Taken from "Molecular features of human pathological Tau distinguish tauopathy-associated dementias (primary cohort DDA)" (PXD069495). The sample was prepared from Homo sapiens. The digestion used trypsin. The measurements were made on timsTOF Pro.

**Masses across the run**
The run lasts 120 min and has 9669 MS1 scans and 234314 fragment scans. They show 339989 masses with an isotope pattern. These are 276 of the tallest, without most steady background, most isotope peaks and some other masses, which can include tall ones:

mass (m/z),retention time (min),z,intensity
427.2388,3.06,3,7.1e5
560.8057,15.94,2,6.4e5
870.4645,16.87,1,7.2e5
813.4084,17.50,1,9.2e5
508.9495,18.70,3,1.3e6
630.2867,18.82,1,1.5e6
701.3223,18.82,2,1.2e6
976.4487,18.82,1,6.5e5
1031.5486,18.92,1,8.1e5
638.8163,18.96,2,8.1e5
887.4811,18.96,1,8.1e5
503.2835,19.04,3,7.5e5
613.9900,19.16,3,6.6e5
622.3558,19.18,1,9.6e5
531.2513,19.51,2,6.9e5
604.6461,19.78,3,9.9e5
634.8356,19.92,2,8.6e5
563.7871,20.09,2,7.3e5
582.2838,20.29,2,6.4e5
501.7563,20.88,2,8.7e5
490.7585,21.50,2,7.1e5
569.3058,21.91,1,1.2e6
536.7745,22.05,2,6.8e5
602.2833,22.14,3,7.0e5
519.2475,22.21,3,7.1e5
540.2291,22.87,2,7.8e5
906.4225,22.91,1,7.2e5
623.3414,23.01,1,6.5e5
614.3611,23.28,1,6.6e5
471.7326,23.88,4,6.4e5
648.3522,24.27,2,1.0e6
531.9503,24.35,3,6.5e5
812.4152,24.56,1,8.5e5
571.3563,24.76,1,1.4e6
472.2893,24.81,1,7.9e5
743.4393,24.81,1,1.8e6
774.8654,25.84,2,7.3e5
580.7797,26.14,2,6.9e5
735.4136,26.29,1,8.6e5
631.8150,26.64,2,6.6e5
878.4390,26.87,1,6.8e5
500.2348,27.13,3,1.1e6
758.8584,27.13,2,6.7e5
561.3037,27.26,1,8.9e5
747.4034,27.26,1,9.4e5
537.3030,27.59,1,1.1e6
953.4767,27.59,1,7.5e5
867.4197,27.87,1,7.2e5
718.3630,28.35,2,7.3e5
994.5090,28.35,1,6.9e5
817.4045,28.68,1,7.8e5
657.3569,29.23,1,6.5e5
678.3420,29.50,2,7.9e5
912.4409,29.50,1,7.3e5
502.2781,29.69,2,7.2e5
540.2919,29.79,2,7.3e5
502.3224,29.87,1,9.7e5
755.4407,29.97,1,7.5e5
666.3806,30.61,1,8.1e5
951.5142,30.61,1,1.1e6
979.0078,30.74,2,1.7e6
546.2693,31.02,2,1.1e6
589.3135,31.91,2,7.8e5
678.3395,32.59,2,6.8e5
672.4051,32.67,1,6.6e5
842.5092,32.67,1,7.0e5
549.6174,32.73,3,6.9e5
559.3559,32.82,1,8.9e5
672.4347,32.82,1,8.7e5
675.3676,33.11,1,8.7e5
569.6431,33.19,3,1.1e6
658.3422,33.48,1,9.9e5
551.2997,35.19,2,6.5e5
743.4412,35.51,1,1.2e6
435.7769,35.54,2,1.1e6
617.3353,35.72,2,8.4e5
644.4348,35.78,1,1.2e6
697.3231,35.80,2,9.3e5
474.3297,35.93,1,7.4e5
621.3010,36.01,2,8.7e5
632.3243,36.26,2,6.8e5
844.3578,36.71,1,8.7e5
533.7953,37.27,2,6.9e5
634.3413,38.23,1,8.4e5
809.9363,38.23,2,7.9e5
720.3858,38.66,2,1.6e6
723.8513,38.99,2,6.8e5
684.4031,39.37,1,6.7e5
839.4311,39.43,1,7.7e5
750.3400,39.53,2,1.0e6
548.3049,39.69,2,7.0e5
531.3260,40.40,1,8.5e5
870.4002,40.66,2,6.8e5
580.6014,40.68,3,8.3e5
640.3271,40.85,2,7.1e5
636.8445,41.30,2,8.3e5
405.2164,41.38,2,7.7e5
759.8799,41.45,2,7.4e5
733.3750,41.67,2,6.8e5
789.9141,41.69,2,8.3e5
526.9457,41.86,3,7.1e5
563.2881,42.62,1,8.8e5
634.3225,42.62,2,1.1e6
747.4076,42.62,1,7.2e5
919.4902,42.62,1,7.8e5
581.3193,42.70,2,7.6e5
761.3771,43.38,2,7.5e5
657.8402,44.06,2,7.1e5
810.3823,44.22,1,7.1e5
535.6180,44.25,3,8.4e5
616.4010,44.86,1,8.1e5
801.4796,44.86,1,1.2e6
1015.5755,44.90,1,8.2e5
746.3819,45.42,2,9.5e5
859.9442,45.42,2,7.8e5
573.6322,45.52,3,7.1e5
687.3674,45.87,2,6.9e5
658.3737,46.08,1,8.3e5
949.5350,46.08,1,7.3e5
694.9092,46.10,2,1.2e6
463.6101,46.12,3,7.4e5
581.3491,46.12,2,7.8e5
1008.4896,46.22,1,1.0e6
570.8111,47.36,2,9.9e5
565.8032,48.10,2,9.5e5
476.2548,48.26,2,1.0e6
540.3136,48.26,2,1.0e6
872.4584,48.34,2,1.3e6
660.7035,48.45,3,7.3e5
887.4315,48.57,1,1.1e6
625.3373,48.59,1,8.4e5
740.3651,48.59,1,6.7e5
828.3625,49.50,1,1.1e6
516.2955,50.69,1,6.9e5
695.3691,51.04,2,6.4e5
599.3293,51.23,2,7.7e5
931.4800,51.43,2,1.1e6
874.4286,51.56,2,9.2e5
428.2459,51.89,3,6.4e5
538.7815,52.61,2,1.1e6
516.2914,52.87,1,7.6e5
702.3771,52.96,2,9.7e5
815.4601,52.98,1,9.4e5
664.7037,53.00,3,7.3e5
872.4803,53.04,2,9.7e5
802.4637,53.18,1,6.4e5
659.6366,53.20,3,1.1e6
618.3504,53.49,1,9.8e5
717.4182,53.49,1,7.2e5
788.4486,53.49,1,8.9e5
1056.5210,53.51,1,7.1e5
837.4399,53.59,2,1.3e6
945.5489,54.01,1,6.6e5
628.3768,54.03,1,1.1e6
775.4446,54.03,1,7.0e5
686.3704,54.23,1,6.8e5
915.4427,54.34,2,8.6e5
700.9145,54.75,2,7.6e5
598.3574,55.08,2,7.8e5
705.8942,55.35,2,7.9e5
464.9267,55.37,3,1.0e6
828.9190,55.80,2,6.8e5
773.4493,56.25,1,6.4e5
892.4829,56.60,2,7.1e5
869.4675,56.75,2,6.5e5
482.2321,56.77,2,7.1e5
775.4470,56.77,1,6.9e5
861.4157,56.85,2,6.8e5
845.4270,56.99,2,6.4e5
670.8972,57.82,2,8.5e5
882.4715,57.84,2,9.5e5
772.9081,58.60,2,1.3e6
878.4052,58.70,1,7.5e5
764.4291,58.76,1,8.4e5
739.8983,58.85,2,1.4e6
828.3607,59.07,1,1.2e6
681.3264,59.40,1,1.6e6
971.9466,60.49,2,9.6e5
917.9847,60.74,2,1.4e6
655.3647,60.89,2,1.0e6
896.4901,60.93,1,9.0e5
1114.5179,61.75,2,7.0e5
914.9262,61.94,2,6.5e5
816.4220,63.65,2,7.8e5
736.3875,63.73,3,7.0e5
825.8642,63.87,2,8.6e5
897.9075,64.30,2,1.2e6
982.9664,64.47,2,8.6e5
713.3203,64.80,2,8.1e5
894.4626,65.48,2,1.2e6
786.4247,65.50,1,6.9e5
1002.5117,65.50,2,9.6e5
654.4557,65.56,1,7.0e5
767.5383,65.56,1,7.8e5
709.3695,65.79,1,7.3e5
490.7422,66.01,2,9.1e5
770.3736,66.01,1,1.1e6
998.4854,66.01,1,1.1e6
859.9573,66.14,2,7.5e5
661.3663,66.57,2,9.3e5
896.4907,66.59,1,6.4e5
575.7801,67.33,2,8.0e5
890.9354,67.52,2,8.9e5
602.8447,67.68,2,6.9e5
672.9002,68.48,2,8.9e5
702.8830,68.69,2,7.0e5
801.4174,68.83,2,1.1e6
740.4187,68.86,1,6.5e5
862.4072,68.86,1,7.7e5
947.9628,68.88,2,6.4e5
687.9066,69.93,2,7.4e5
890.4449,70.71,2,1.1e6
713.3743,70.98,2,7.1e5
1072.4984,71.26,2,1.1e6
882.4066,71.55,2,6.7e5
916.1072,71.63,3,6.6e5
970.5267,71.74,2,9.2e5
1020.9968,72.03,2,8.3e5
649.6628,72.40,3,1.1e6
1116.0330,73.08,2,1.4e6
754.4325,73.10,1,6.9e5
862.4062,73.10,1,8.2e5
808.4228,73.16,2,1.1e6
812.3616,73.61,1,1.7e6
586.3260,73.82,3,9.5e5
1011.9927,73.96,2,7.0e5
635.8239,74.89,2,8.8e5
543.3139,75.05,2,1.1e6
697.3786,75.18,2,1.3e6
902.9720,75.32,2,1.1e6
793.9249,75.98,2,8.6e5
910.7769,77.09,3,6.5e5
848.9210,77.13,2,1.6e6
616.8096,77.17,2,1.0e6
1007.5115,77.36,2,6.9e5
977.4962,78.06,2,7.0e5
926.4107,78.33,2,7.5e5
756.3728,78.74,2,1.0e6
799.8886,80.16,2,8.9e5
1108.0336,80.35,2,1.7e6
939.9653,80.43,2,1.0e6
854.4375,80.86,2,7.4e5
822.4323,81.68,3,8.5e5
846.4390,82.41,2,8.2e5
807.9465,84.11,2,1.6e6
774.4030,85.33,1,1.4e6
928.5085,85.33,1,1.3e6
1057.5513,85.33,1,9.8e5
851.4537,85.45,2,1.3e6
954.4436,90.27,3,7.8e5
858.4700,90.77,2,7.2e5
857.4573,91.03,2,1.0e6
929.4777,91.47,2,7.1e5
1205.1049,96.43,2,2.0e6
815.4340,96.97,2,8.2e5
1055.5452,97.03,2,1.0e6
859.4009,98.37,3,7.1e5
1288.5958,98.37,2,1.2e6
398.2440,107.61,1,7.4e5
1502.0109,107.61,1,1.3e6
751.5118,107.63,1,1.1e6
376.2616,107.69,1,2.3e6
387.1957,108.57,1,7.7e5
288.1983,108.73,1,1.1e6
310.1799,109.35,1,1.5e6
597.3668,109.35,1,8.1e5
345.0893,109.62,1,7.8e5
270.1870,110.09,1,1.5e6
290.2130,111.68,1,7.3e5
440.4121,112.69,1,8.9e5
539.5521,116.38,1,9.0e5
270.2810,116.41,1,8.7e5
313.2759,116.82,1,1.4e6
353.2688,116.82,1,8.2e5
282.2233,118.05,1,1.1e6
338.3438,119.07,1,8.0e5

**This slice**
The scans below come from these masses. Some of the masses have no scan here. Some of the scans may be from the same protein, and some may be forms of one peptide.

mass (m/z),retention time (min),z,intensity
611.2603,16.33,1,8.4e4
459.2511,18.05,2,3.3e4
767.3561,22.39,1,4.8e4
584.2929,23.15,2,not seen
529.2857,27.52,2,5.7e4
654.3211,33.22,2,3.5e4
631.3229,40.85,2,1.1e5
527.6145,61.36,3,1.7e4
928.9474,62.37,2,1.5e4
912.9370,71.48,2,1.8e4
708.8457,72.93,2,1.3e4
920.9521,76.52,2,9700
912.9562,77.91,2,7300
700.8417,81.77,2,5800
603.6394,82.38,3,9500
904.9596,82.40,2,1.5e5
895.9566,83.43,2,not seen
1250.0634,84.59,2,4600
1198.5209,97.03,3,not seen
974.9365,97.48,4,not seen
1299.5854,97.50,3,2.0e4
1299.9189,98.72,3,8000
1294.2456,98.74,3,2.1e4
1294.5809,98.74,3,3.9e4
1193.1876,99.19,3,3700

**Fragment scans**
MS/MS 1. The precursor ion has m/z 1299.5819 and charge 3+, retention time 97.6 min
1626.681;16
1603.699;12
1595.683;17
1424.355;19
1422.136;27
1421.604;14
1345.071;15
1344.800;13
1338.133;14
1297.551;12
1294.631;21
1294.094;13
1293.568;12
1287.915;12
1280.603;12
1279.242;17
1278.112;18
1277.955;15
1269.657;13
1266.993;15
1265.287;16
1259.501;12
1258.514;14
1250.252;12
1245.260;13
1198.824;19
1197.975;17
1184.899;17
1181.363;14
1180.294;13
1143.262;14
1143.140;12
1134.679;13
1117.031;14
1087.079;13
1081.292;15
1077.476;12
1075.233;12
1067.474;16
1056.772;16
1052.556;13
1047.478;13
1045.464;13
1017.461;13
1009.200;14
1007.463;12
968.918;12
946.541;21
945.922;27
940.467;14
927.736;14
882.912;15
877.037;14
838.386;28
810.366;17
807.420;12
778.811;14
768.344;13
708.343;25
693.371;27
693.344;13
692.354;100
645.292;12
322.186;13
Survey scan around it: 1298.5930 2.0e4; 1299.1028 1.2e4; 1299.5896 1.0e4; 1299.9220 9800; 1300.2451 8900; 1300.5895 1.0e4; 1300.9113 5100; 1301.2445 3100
Top candidate: C[Propionamide]VEELPEWNFDGSSTLQSEGSNSDMYLVPAAM[Oxidation]FR
ID confidence: long shot
Other contenders: C[Propionamide]VEELPEWNFDGSSTLQSEGSNSDM[Oxidation]YLVPAAMFR - long shot
Localization is not certain.
Source protein: Glutamine synthetase (GLUL, P15104), if the peptide is right
Fragment matches for the first candidate: y17++ (945.922); y6 (708.343); y20++ (1117.031); y2 (322.186); y7 (807.420); parent-H2O+++ (1293.568); b5 (645.292)

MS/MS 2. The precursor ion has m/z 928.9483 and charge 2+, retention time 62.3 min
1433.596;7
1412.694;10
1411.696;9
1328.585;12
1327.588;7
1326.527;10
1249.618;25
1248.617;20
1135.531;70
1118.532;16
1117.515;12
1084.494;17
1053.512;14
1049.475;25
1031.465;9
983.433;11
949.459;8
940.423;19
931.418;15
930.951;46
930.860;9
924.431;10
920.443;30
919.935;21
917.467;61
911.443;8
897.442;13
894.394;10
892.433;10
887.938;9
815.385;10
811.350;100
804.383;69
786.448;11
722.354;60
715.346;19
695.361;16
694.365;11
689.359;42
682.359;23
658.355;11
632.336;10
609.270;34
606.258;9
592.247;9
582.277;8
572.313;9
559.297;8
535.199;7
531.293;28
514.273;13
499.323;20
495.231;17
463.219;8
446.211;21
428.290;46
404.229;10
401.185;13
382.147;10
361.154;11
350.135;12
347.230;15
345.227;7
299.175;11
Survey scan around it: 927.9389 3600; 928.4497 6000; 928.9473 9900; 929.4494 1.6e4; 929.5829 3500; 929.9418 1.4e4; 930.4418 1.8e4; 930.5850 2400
Top candidate: VQAM[Oxidation]YIW[Dioxidation]IDGTGEGLR
ID confidence: very likely
Source protein: Glutamine synthetase (GLUL, P15104)
Fragment matches: y10 (1135.531); y8 (804.383); y9 (917.467); b6 (722.354); y7 (689.359); b5 (609.270); parent-NH3++ (920.443); y5 (531.293); y11 iso1 (1249.618); parent-H2O++ (919.935); b4 (446.211); y11 (1248.617); b7 (940.423); internal AM[Oxidation]YI (495.231); y10-NH3 (1118.532); b8 (1053.512); y10-H2O (1117.515); b3 (299.175); b6-CH4SO (658.355); y12 iso1 (1412.694); y6 (632.336); y14++ (815.385); internal AM[Oxidation]Y (382.147); b5-NH3 (592.247); y12 (1411.696); y3 (345.227)

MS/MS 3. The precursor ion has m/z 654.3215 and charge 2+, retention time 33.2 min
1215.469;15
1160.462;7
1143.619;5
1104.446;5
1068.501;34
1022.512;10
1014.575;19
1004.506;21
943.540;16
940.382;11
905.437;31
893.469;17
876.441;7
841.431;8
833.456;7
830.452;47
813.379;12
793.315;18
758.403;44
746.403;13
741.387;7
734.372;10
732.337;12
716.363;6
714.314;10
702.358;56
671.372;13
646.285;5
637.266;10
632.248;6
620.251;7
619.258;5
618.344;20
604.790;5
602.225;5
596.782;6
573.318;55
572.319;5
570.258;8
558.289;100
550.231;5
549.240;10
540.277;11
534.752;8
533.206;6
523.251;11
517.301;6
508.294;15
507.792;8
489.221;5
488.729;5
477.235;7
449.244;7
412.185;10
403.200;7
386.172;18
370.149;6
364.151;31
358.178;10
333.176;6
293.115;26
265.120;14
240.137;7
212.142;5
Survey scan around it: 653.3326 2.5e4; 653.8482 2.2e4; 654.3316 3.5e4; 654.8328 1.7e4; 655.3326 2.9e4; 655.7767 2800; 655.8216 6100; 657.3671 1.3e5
Top candidate: [Formyl]-QVYMSLPQGEK
ID confidence: long shot
Source protein: Glutamine synthetase (GLUL, P15104), if the peptide is right
Fragment matches: y5 (558.289); y7 (758.403); y6 (671.372); b6-H2O (732.337); y5-H2O (540.277); internal PQGE (412.185); b5 (637.266); b4-NH3 (533.206); y3 (333.176); b5-H2O (619.258); b4 (550.231)

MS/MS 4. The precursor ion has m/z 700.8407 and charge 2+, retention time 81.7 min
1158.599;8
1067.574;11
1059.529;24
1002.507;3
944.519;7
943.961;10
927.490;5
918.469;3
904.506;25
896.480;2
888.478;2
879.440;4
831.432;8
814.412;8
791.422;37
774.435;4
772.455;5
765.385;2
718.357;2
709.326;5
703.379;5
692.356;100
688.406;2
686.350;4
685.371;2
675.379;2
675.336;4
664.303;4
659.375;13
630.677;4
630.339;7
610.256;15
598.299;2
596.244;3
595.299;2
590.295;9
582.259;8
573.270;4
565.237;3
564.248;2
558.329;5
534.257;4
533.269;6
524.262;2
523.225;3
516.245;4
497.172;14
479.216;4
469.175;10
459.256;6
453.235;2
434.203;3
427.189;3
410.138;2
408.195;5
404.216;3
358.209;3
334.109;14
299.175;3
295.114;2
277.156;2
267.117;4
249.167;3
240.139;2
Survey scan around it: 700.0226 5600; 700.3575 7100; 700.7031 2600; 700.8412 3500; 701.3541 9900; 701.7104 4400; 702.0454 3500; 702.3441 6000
Top candidate: SDMYLVPAAMFR
ID confidence: near certain
Source protein: Glutamine synthetase (GLUL, P15104)
Fragment matches: y6 (692.356); y7 (791.422); y8 (904.506); b5 (610.256); b3 (334.109); b4 (497.172); y9 (1067.574); a4 (469.175); a5 (582.259); internal MYL (408.195); b6 (709.326); y6-NH3 (675.336); internal MY-CO (267.117); internal DMYL (523.225); internal YL (277.156); y4 (524.262); internal DMY (410.138); y5 (595.299); internal MY (295.114); y3 (453.235)

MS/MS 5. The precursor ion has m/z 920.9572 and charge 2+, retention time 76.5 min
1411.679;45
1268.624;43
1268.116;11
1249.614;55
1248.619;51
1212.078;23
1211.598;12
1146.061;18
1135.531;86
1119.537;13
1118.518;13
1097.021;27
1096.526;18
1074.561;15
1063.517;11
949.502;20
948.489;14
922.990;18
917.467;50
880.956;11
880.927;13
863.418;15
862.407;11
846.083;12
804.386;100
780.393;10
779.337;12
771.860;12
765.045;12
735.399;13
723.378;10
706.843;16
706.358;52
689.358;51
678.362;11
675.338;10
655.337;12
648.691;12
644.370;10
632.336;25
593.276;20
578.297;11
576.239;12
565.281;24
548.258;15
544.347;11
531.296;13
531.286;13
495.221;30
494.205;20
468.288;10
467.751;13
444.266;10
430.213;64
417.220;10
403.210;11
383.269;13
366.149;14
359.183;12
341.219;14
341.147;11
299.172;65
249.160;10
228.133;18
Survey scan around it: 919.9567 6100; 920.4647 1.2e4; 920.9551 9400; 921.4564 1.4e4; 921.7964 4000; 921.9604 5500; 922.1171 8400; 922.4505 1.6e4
Compared with scan 2, this peptide measures about 15.98 Da lighter. Shared peaks include scan 2's y5, y6, y7, y8, y9, y10, y11 and y12. Shifted by that mass: scan 2's b5 to 593.276, b6 to 706.358.
Top candidate: VQAMYIW[Dioxidation]IDGTGEGLR
ID confidence: very likely
Source protein: Glutamine synthetase (GLUL, P15104)
Fragment matches: y8 (804.386); y10 (1135.531); b3 (299.172); b4 (430.213); y11 iso1 (1249.614); b6 (706.358); y7 (689.358); y11 (1248.619); y9 (917.467); y12 (1411.679); internal YIW[Dioxidation] (495.221); y6 (632.336); a5 (565.281); b5 (593.276); internal QAMY (494.205); b2 (228.133); internal AMY (366.149); y5 (531.286); y10-NH3 (1118.518); y13++ (771.860); b5-NH3 (576.239); a6 (678.362); y15-H2O++ (862.407)

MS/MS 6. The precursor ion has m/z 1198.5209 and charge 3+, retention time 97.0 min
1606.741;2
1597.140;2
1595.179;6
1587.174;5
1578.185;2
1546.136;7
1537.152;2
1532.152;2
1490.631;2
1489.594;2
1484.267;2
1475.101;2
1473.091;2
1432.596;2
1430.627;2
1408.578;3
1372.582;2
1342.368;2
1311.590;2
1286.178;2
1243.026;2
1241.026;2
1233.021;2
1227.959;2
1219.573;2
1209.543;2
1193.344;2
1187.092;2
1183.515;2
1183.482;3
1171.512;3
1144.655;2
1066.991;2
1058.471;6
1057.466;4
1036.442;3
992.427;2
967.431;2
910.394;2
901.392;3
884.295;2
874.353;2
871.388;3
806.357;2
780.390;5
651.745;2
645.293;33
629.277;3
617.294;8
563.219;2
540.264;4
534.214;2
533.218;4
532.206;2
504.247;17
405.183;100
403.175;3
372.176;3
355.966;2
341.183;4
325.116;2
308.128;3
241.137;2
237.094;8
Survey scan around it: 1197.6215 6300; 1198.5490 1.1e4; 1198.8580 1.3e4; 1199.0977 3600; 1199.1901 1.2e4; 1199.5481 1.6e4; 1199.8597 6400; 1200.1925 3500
Top candidate: C[Propionamide]VEELPEWNFDGSSTLQSEGSNSDMYLVPAAM[Oxidation]
ID confidence: very likely
Source protein: Glutamine synthetase (GLUL, P15104)
Fragment matches: y4 (405.183); b5 (645.293); y5 (504.247); y2 (237.094); a5 (617.294); b8 iso1 (1058.471); y7 (780.390); b8 (1057.466); y4-CH4SO (341.183); b7 (871.388); b9 (1171.512); internal EEL (372.176); y3 (308.128); b4 (532.206); y11-H2O (1209.543); b12 (1490.631)

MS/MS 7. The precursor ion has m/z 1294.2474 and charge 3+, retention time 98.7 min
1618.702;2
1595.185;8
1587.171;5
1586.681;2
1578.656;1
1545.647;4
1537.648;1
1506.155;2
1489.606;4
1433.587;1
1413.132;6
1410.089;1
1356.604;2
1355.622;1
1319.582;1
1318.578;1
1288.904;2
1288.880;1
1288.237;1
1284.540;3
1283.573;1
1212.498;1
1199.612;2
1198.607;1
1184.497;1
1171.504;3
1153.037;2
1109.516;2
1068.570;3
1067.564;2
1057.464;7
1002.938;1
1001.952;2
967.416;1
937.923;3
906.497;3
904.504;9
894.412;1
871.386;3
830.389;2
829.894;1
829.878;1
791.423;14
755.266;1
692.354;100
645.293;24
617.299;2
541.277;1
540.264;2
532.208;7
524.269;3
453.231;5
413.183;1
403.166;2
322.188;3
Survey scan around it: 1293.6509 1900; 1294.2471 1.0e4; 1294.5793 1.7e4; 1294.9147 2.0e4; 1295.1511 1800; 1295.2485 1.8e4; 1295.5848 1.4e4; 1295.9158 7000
Against scan 4, this peptide measures about 2480.05 Da heavier. The peaks in common include that scan's y3, y4, y6, y7, y8 and y9.
Top candidate: C[Propionamide]VEELPEWNFDGSSTLQSEGSNSDMYLVPAAMFR
ID confidence: near certain
Source protein: Glutamine synthetase (GLUL, P15104)
Fragment matches: y6 (692.354); b5 (645.293); y7 (791.423); y8 (904.504); b4 (532.208); b8 (1057.464); y3 (453.231); b7 (871.386); y17++ (937.923); y4 (524.269); b9 (1171.504); y9 iso1 (1068.570); y2 (322.188); y18++ (1001.952); y9 (1067.564); b3 (403.166); y29++ (1618.702); a5 (617.299); y15++ iso1 (830.389); b10 iso1 (1319.582); parent-H2O+++ (1288.237); y10 (1198.607); y16++ (894.412); internal PEW (413.183); b10 (1318.578); y25++ (1355.622); y15++ (829.894); b11 (1433.587)

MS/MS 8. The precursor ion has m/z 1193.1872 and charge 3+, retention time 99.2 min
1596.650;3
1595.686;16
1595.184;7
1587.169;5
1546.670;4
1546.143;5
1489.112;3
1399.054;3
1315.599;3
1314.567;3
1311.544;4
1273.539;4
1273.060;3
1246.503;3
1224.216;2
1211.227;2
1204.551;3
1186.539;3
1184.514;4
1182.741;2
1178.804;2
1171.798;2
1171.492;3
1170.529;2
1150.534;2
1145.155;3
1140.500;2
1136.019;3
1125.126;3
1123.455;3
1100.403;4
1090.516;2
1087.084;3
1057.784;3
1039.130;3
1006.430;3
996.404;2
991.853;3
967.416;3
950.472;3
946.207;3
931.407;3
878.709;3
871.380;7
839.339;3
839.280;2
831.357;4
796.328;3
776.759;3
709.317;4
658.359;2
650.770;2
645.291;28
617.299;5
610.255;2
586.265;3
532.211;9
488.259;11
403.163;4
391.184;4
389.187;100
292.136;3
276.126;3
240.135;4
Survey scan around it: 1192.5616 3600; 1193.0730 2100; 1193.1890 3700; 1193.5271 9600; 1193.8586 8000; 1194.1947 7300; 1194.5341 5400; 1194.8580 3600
Against scan 6, this peptide measures about 16.00 Da lighter. Shared peaks include that scan's b4, b5, b7 and b9. Shifted by that mass: that scan's y4 to 389.187.
Top candidate: C[Propionamide]VEELPEWNFDGSSTLQSEGSNSDMYLVPAAM
ID confidence: very likely
Source protein: Glutamine synthetase (GLUL, P15104)
Fragment matches: y4 (389.187); b5 (645.291); y5 (488.259); b4 (532.211); b7 (871.380); a5 (617.299); internal PAA (240.135); b3 (403.163); b9 (1171.492); y3 (292.136)

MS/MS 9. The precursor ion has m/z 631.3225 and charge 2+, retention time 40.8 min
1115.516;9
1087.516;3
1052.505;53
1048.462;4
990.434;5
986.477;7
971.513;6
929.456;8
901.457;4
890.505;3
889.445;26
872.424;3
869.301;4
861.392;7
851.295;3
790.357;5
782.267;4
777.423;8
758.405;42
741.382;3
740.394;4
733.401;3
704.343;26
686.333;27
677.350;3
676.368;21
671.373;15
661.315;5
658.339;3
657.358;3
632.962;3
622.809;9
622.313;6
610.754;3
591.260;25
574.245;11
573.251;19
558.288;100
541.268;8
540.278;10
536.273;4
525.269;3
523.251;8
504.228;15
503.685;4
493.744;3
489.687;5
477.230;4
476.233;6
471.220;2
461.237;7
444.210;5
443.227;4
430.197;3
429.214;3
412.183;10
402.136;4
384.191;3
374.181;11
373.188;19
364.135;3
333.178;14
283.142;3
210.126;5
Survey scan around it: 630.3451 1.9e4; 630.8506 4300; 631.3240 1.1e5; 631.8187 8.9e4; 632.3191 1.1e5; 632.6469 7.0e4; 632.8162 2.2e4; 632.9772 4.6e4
Top candidate: no reliable match

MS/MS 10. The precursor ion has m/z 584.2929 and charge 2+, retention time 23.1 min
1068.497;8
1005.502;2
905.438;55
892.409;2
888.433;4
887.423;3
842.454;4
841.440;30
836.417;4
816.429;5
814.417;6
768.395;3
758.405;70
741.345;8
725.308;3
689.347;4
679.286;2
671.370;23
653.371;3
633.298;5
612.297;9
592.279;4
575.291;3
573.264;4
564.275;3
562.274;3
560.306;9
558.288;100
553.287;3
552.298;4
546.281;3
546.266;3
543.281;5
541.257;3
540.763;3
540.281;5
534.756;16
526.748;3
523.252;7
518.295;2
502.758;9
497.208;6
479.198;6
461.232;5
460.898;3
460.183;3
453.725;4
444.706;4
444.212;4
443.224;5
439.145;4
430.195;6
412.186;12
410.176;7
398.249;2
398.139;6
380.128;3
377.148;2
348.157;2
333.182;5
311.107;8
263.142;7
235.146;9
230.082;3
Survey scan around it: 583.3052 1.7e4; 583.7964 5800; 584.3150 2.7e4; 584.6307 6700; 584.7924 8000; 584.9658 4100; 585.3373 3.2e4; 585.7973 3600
Top candidate: VYM[Oxidation]SLPQGEK
ID confidence: near certain
Source protein: Glutamine synthetase (GLUL, P15104)
Fragment matches: y5 (558.288); y7 (758.405); y8 (905.438); y8-CH4SO (841.440); y6 (671.370); y9++ (534.756); y9-CH4SO++ (502.758); a2 (235.146); y9 (1068.497); internal YM[Oxidation] (311.107); b3 (410.176); b2 (263.142); internal YM[Oxidation]S (398.139); b4 (497.208); b4-H2O (479.198); y5-H2O (540.281); y4 (461.232); y3 (333.182); y4-H2O (443.224); b5-H2O (592.279); y8-NH3++ (444.706); y4-NH3 (444.212); y8-H2O (887.423); y5-NH3 (541.257); internal YM[Oxidation]S-H2O (380.128); parent-H2O++ (575.291); y6-H2O (653.371); b8 (892.409); internal M[Oxidation]SL (348.157)

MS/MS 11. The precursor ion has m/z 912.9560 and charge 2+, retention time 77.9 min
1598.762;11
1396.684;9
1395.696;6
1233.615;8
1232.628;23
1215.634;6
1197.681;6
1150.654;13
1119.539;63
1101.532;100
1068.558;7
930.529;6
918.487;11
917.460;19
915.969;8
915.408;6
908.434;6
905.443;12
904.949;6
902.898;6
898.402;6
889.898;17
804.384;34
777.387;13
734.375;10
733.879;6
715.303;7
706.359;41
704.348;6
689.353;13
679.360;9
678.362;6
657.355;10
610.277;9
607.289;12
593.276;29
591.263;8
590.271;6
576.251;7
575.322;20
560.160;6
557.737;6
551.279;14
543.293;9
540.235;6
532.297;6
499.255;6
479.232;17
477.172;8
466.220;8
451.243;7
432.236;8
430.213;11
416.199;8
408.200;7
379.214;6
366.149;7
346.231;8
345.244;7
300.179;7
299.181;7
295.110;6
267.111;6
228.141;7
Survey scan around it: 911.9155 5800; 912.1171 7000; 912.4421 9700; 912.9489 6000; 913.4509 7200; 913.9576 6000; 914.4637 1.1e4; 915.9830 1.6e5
Top candidate: VQAMYIW[Oxidation]IDGTGEGLR
ID confidence: toss-up
Source protein: Glutamine synthetase (GLUL, P15104), if the peptide is right
Fragment matches: y10-H2O (1101.532); y10 (1119.539); b6 (706.359); y8 (804.384); b5 (593.276); y11 (1232.628); y9 (917.460); internal YIW[Oxidation] (479.232); y10-H2O++ (551.279); y7 (689.353); b4 (430.213); b5-NH3 (576.251); internal AMY (366.149); b7 (908.434); y12 (1395.696); internal MY (295.110); a6 (678.362)

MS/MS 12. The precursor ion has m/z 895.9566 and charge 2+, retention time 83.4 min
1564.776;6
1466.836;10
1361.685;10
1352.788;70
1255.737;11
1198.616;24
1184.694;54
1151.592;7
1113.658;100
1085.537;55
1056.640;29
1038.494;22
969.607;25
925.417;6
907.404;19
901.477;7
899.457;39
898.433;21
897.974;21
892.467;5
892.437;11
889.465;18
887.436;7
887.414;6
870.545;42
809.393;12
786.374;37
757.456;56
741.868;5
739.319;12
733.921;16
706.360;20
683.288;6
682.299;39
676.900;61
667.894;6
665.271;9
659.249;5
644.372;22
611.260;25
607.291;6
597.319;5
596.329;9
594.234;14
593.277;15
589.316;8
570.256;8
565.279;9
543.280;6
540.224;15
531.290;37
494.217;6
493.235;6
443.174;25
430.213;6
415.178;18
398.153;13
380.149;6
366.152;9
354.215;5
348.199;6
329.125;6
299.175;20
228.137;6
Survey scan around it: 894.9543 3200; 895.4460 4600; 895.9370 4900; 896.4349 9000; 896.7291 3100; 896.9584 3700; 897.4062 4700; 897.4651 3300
Against scan 5, this peptide measures about 50.00 Da lighter. The peaks in common include scan 5's b2, b3, b4, b5, b6 and y5. Moved by the same mass: scan 5's y10 to 1085.537, y11 to 1198.616, y12 to 1361.685.
Top candidate: VQAMYIWIDGT[Dehydrated]GEGLR
ID confidence: toss-up
Other contenders: VQAMYIWID[Dehydrated]GTGEGLR - long shot
Localization is not certain.
Source protein: Glutamine synthetase (GLUL, P15104)
Fragment matches for the first candidate: y10 (1085.537); y9 (899.457); y5 (531.290); y8 (786.374); y11 (1198.616); b6 (706.360); b3 (299.175); b5 (593.277); b7 (892.437); y12 (1361.685); internal AMY (366.152); a5 (565.279); parent-NH3++ (887.436); b2 (228.137); b4 (430.213); y10++ (543.280)

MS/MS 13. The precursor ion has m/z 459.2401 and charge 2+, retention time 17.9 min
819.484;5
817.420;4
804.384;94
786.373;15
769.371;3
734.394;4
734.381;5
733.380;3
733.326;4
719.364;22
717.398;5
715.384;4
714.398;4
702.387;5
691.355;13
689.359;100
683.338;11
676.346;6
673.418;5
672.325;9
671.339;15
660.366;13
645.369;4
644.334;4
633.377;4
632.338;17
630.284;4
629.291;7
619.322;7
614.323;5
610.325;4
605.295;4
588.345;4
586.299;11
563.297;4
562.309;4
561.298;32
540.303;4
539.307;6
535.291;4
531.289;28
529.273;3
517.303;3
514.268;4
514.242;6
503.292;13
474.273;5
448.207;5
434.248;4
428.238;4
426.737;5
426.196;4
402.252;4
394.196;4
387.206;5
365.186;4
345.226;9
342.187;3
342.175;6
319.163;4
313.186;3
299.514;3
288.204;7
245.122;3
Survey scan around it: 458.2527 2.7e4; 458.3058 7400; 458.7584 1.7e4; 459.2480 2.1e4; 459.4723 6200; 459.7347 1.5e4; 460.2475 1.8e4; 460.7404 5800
Compared with scan 5, this peptide measures about 923.43 Da lighter. The peaks in common include scan 5's y5, y6, y7 and y8.
Top candidate: IDGTGEGLR
ID confidence: near certain
Source protein: Glutamine synthetase (GLUL, P15104)
Fragment matches: y7 (689.359); y8 (804.384); y5 (531.289); y6 (632.338); y8-H2O (786.373); y3 (345.226); y7-NH3 (672.325); y2 (288.204); y6-H2O (614.323); y4 (474.273); y5-NH3 (514.268); b5-H2O (426.196)

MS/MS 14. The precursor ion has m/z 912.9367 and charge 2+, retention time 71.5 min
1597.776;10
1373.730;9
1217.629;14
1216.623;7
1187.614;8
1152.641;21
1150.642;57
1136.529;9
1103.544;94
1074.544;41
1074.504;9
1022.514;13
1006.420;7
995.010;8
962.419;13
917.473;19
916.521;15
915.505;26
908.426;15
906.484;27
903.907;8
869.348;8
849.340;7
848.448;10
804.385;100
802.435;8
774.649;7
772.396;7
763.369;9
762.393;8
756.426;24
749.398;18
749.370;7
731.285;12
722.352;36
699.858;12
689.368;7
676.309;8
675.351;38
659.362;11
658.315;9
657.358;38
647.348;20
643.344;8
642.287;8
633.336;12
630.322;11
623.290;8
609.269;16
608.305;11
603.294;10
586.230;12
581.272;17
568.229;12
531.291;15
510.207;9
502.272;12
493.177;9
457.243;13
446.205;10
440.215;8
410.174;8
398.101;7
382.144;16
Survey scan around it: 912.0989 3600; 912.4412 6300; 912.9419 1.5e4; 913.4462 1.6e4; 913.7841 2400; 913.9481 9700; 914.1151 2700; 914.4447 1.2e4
Against scan 2, the neutral mass is about 32.02 Da lighter. Shared peaks include scan 2's b4, b5, b6, y5, y7, y8 and y9.
Top candidate: VQAM[Oxidation]YIWIDGTGEGLR
ID confidence: very likely
Source protein: Glutamine synthetase (GLUL, P15104)
Fragment matches: y8 (804.385); y10 (1103.544); b6 (722.352); y9 (917.473); a5 (581.272); internal AM[Oxidation]Y (382.144); b5 (609.269); b7 (908.426); y5 (531.291); y4-NH3 (457.243); y14 (1597.776); b4 (446.205); b9 (1136.529); y7 (689.368); y11 (1216.623)

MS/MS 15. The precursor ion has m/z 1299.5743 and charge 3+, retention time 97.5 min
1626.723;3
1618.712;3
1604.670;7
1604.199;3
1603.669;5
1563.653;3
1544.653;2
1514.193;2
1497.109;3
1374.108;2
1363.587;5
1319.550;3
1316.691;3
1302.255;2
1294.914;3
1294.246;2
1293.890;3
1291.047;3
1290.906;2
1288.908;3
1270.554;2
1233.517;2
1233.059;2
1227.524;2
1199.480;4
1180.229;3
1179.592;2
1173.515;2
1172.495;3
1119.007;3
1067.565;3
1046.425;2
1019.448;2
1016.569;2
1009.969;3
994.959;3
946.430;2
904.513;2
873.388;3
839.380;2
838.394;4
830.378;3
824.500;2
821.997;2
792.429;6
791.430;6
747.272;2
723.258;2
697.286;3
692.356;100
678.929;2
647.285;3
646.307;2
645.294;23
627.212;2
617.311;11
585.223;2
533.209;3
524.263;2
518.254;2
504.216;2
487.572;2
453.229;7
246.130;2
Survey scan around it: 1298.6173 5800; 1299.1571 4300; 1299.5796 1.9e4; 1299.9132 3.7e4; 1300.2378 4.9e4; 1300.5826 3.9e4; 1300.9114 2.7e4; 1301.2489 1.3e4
Relative to scan 7, this peptide measures about 15.98 Da heavier. Shared peaks include scan 7's b5, y3, y4, y6, y7, y8 and y9. Shifted by that mass, divided by the ion's charge: that scan's y25++ to 1363.587, y29++ to 1626.723.
Top candidate: C[Propionamide]VEELPEWNFDGSSTLQSEGSNSDM[Oxidation]YLVPAAMFR
ID confidence: very likely
Source protein: Glutamine synthetase (GLUL, P15104)
Fragment matches: y6 (692.356); b5 (645.294); y3 (453.229); y7 (791.430); y25++ (1363.587); y29++ (1626.723); y9 (1067.565); y18++ (1009.969); parent-NH3+++ (1293.890); y4 (524.263); a2 (246.130); y8 (904.513)

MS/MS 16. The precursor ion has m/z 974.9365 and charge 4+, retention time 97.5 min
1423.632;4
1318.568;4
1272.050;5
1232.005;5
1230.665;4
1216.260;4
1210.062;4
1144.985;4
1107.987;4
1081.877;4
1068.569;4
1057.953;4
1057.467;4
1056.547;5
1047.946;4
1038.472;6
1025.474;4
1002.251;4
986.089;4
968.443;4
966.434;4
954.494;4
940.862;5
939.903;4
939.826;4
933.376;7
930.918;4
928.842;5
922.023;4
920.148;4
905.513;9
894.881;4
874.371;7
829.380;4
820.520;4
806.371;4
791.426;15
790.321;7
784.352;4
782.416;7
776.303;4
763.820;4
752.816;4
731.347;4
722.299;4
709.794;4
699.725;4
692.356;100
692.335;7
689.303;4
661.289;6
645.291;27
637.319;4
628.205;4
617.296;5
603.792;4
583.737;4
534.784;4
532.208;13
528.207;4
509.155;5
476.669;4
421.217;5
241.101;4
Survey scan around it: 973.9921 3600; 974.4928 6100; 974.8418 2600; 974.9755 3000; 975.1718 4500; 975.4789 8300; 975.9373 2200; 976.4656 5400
The same neutral mass as scan 15, at another charge and at about the same time. The peaks in common include that scan's b5, y6 and y7.
Top candidate: C[Propionamide]VEELPEWNFDGSSTLQSEGSNSDM[Oxidation]YLVPAAMFR
ID confidence: toss-up
Source protein: Glutamine synthetase (GLUL, P15104), if the peptide is right
Fragment matches: y6 (692.356); b5 (645.291); y7 (791.426); b4 (532.208); a5 (617.296); b8 (1057.467); b10 (1318.568); y15-NH3++ (829.380)

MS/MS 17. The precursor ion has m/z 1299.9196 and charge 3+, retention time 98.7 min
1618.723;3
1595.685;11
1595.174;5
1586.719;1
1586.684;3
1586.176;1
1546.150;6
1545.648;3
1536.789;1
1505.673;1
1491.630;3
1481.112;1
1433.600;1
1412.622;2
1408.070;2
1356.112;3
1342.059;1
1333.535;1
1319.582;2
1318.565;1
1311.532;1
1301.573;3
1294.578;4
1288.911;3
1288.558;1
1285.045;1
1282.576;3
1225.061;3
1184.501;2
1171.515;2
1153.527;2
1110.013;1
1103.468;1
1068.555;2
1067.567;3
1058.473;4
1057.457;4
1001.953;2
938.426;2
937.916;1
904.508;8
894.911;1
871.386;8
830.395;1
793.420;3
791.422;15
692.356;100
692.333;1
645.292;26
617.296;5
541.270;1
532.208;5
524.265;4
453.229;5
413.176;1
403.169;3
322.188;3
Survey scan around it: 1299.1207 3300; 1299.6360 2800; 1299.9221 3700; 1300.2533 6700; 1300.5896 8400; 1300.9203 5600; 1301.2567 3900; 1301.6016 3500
Top candidate: C[Propionamide]VEELPEWNFDGSSTLQSEGSNSDM[Oxidation]YLVPAAMFR isolated at M+1
ID confidence: toss-up
Other contenders: C[Propionamide]VEELPEWNFDGSSTLQSEGSN[Deamidated]SDM[Oxidation]YLVPAAMFR - long shot
Source protein: Glutamine synthetase (GLUL, P15104)
Fragment matches for the first candidate: y6 (692.356); b5 (645.292); y7 (791.422); y8 (904.508); b7 (871.386); y3 (453.229); b4 (532.208); a5 (617.296); b8 (1057.457); y4 (524.265); y2 (322.188); b3 (403.169); y9 (1067.567); b9 (1171.515); b11 (1433.600); b10 (1318.565)

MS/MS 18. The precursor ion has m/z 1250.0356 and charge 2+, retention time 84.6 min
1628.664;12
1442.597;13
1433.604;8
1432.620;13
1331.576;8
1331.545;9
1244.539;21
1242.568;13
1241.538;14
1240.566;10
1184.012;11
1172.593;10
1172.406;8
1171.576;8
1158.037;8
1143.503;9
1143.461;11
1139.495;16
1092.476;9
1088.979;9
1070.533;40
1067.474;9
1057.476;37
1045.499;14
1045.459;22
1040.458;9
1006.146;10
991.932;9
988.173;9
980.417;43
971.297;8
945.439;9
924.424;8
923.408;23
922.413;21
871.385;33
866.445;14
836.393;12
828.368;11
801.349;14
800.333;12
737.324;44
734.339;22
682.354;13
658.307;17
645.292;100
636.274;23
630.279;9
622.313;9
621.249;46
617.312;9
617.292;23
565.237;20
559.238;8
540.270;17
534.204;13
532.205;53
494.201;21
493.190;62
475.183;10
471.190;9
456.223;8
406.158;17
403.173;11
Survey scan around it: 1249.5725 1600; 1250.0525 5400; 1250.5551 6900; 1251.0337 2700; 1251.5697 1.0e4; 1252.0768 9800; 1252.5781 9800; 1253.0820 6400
Against scan 8, the neutral mass is about 1078.48 Da lighter. Shared peaks include scan 8's b3, b4, b5 and b7.
Top candidate: C[Propionamide]VEELPEWNFDGSSTLQSEGSN
ID confidence: near certain
Source protein: Glutamine synthetase (GLUL, P15104)
Fragment matches: b5 (645.292); y5 (493.190); b4 (532.205); y6 (621.249); b8 (1057.476); b7 (871.385); y7 (734.339); y9 (922.413); y4 (406.158); parent-NH3++ (1241.538); y14 (1442.597); y15 (1628.664); b3 (403.173); y5-H2O (475.183); b11 (1433.604)

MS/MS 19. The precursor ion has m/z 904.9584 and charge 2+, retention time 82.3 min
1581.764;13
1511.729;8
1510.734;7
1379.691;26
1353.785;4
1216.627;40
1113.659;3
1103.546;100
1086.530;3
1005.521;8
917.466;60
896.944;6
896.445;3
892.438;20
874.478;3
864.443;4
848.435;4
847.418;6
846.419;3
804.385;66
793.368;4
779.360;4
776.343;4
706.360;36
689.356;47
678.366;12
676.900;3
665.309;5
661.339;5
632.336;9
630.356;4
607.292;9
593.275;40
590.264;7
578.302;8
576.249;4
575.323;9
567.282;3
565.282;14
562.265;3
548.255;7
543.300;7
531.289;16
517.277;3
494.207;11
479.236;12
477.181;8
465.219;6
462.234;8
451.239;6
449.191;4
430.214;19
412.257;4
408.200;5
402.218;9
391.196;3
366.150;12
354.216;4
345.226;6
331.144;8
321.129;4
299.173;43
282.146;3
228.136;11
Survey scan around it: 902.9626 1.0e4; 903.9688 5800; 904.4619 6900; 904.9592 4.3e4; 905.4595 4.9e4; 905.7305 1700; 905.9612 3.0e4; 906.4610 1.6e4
Compared with scan 14, this peptide measures about 15.96 Da lighter. Shared peaks include that scan's y5, y7, y8, y9, y10 and y11.
Top candidate: VQAMYIWIDGTGEGLR
ID confidence: near certain
Source protein: Glutamine synthetase (GLUL, P15104)
Fragment matches: y10 (1103.546); y8 (804.385); y9 (917.466); y7 (689.356); b3 (299.173); b5 (593.275); y11 (1216.627); b6 (706.360); y12 (1379.691); b7 (892.438); b4 (430.214); y5 (531.289); a5 (565.282); y14 (1581.764); internal AMYI (479.236); internal AMY (366.150); a6 (678.366); b2 (228.136); internal QAMY (494.207); y6 (632.336); a4 (402.218); y13 iso1 (1511.729); internal QAM (331.144); b8 (1005.521); y13 (1510.734); parent-NH3++ iso1 (896.944); y3 (345.226); a7 (864.443); b5-NH3 (576.249); y10-NH3 (1086.530); y15-H2O++ (846.419); b3-NH3 (282.146); parent-NH3++ (896.445)

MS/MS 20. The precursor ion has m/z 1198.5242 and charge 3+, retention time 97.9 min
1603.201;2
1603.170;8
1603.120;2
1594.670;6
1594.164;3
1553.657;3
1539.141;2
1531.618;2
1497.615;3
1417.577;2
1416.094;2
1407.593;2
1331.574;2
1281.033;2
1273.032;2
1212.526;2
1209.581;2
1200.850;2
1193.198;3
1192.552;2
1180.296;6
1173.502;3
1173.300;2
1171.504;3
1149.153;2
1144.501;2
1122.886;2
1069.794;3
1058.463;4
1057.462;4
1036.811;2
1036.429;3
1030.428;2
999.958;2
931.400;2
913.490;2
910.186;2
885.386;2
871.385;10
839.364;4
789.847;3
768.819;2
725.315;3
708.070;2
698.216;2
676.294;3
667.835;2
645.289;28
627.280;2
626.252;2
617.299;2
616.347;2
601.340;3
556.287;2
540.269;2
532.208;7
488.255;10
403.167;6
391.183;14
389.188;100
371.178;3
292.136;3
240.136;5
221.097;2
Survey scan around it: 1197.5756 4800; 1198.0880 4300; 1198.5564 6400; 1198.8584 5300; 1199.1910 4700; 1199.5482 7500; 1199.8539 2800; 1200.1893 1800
The same precursor as scan 6. A modification may sit on another residue here, which would move the fragments between the two sites. Shared peaks include that scan's b4, b5, b7, b8 and b9.
Top candidate: C[Propionamide]VEELPEWNFDGSSTLQSEGSNSDM[Oxidation]YLVPAAM
ID confidence: very likely
Source protein: Glutamine synthetase (GLUL, P15104)
Fragment matches: y4 (389.188); b5 (645.289); b7 (871.385); y5 (488.255); b4 (532.208); b3 (403.167); internal PAA (240.136); b8 iso1 (1058.463); b8 (1057.462); b9 (1171.504); y3 (292.136); y6 (601.340); y4-H2O (371.178); a5 (617.299); y2 (221.097); b5-H2O (627.280)

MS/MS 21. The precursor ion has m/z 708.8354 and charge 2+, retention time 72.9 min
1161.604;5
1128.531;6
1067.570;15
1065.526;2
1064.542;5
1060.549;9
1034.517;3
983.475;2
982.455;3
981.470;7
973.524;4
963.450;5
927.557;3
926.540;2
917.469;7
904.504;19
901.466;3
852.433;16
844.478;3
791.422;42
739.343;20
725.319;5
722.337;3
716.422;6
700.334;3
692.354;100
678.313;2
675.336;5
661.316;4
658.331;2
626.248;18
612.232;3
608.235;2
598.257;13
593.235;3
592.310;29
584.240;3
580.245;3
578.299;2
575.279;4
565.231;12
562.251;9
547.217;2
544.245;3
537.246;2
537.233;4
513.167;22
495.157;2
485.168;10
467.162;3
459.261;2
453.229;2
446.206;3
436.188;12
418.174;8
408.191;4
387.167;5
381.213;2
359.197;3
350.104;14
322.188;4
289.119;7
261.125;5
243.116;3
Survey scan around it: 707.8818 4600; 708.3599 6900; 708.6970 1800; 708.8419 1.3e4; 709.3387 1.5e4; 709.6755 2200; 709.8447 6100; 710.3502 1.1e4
Against scan 4, this peptide measures about 15.99 Da heavier. Shared peaks include that scan's y3, y6, y7, y8 and y9. Moved by the same mass: that scan's b3 to 350.104, b4 to 513.167, b5 to 626.248, b6 to 725.319.
Top candidate: SDM[Oxidation]YLVPAAMFR
ID confidence: near certain
Source protein: Glutamine synthetase (GLUL, P15104)
Fragment matches: y6 (692.354); y7 (791.422); b4 (513.167); y8 (904.504); b5 (626.248); y9 (1067.570); b3 (350.104); a5 (598.257); a4 (485.168); b5-CH4SO (562.251); b6 (725.319); y6-NH3 (675.336); y2 (322.188); b6-CH4SO (661.316); parent-NH3++ (700.334); b5-H2O (608.235); y3 (453.229); b4-H2O (495.157)

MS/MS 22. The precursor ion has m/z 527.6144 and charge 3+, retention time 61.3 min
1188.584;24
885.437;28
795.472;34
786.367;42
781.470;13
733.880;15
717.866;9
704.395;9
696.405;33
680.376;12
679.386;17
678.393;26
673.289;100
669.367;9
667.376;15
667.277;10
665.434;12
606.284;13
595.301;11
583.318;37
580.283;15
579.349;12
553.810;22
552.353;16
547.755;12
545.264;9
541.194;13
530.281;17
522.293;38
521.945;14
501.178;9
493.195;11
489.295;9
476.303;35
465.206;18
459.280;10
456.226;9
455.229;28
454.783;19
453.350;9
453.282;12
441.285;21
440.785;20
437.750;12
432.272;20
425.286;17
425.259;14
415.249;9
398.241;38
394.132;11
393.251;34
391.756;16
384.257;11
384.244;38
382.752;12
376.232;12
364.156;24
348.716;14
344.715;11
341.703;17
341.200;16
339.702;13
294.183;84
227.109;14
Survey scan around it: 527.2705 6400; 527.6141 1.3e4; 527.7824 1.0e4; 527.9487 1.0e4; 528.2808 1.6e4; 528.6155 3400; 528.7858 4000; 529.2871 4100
Top candidate: KDPNKLVLC[Trioxidation]EVFK
ID confidence: very likely
Source protein: Glutamine synthetase (GLUL, P15104)
Fragment matches: y5 (673.289); y2 (294.183); y6 (786.367); b7++ (398.241); y4 (522.293); b5 (583.318); b7 (795.472); y3 (393.251); b6 (696.405); b4 (455.229); y7 (885.437); b6-H2O (678.393); b10 (1188.584); internal VLC[Trioxidation] (364.156); b8++ (454.783); b9++ (530.281); b6-NH3 (679.386); internal PNKLV (552.353); parent-NH3+++ (521.945); b6-H2O++ (339.702); internal PNKL (453.282); internal PNKLVL (665.434); internal VLC[Trioxidation]E (493.195); y11++ (669.367); b12++ (717.866)

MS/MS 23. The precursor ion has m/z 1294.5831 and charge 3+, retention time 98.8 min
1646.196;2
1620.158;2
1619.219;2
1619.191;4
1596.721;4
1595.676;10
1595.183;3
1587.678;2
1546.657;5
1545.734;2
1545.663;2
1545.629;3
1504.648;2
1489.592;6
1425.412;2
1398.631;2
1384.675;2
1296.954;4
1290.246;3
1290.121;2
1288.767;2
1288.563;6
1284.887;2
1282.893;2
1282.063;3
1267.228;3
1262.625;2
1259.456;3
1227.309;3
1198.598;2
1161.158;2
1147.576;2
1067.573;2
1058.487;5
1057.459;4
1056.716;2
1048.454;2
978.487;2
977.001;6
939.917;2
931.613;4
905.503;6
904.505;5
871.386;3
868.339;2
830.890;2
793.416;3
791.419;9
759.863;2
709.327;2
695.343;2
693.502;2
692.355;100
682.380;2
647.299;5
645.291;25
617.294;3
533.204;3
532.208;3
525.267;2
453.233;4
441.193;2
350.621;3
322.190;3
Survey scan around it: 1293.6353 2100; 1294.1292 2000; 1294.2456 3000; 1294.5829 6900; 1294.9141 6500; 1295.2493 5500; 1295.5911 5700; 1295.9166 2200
Top candidate: C[Propionamide]VEELPEWNFDGSSTLQSEGSNSDMYLVPAAMFR isolated at M+1
ID confidence: toss-up
Other contenders: C[Propionamide]VEELPEWNFDGSSTLQSEGSN[Deamidated]SDMYLVPAAMFR - long shot; C[Propionamide]VEELPEWN[Deamidated]FDGSSTLQSEGSNSDMYLVPAAMFR - long shot
Source protein: Glutamine synthetase (GLUL, P15104)
Fragment matches for the first candidate: y6 (692.355); b5 (645.291); y7 (791.419); y8 iso1 (905.503); parent-NH3+++ (1288.563); y8 (904.505); y19++ (1058.487); b8 (1057.459); y3 (453.233); b7 (871.386); y24++ (1282.063); b4 (532.208); a5 (617.294); y2 (322.190); y9 (1067.573); y10 (1198.598)

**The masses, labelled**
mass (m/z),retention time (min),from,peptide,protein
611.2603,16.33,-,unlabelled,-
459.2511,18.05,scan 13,IDGTGEGLR,GLUL
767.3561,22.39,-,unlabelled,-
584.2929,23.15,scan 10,VYM[Oxidation]SLPQGEK,GLUL
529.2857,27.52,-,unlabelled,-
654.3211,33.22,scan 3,[Formyl]-QVYMSLPQGEK (only a guess),"GLUL, if the peptide is right"
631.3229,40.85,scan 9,unlabelled,-
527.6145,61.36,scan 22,KDPNKLVLC[Trioxidation]EVFK,GLUL
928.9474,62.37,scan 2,VQAM[Oxidation]YIW[Dioxidation]IDGTGEGLR,GLUL
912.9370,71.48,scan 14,VQAM[Oxidation]YIWIDGTGEGLR,GLUL
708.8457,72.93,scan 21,SDM[Oxidation]YLVPAAMFR,GLUL
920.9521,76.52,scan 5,VQAMYIW[Dioxidation]IDGTGEGLR,GLUL
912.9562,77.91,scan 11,VQAMYIW[Oxidation]IDGTGEGLR (only a guess),"GLUL, if the peptide is right"
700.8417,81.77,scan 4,SDMYLVPAAMFR,GLUL
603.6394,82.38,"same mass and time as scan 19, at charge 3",VQAMYIWIDGTGEGLR,GLUL
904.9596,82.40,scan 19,VQAMYIWIDGTGEGLR,GLUL
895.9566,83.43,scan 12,VQAMYIWIDGT[Dehydrated]GEGLR (site uncertain),GLUL
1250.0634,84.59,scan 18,C[Propionamide]VEELPEWNFDGSSTLQSEGSN,GLUL
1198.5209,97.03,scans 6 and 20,C[Propionamide]VEELPEWNFDGSSTLQSEGSNSDMYLVPAAM[Oxidation],GLUL
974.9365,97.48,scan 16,C[Propionamide]VEELPEWNFDGSSTLQSEGSNSDM[Oxidation]YLVPAAMFR (uncertain),"GLUL, if the peptide is right"
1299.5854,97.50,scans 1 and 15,C[Propionamide]VEELPEWNFDGSSTLQSEGSNSDM[Oxidation]YLVPAAMFR,GLUL
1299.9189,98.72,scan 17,C[Propionamide]VEELPEWNFDGSSTLQSEGSNSDM[Oxidation]YLVPAAMFR isolated at M+1 (modification uncertain),GLUL
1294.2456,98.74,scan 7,C[Propionamide]VEELPEWNFDGSSTLQSEGSNSDMYLVPAAMFR,GLUL
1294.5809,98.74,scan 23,C[Propionamide]VEELPEWNFDGSSTLQSEGSNSDMYLVPAAMFR isolated at M+1 (modification uncertain),GLUL
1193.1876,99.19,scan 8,C[Propionamide]VEELPEWNFDGSSTLQSEGSNSDMYLVPAAM,GLUL

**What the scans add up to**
- Scans 2, 4, 5, 6, 7, 8, 10, 12, 13, 14, 15, 17, 18, 19, 20, 21, 22 and 23: 8 peptides of Glutamine synthetase (GLUL, P15104). These scans cover residues 16-41, 53-86 and 91-103 of its 373 residues. Scans 1, 3, 11 and 16 may belong here too.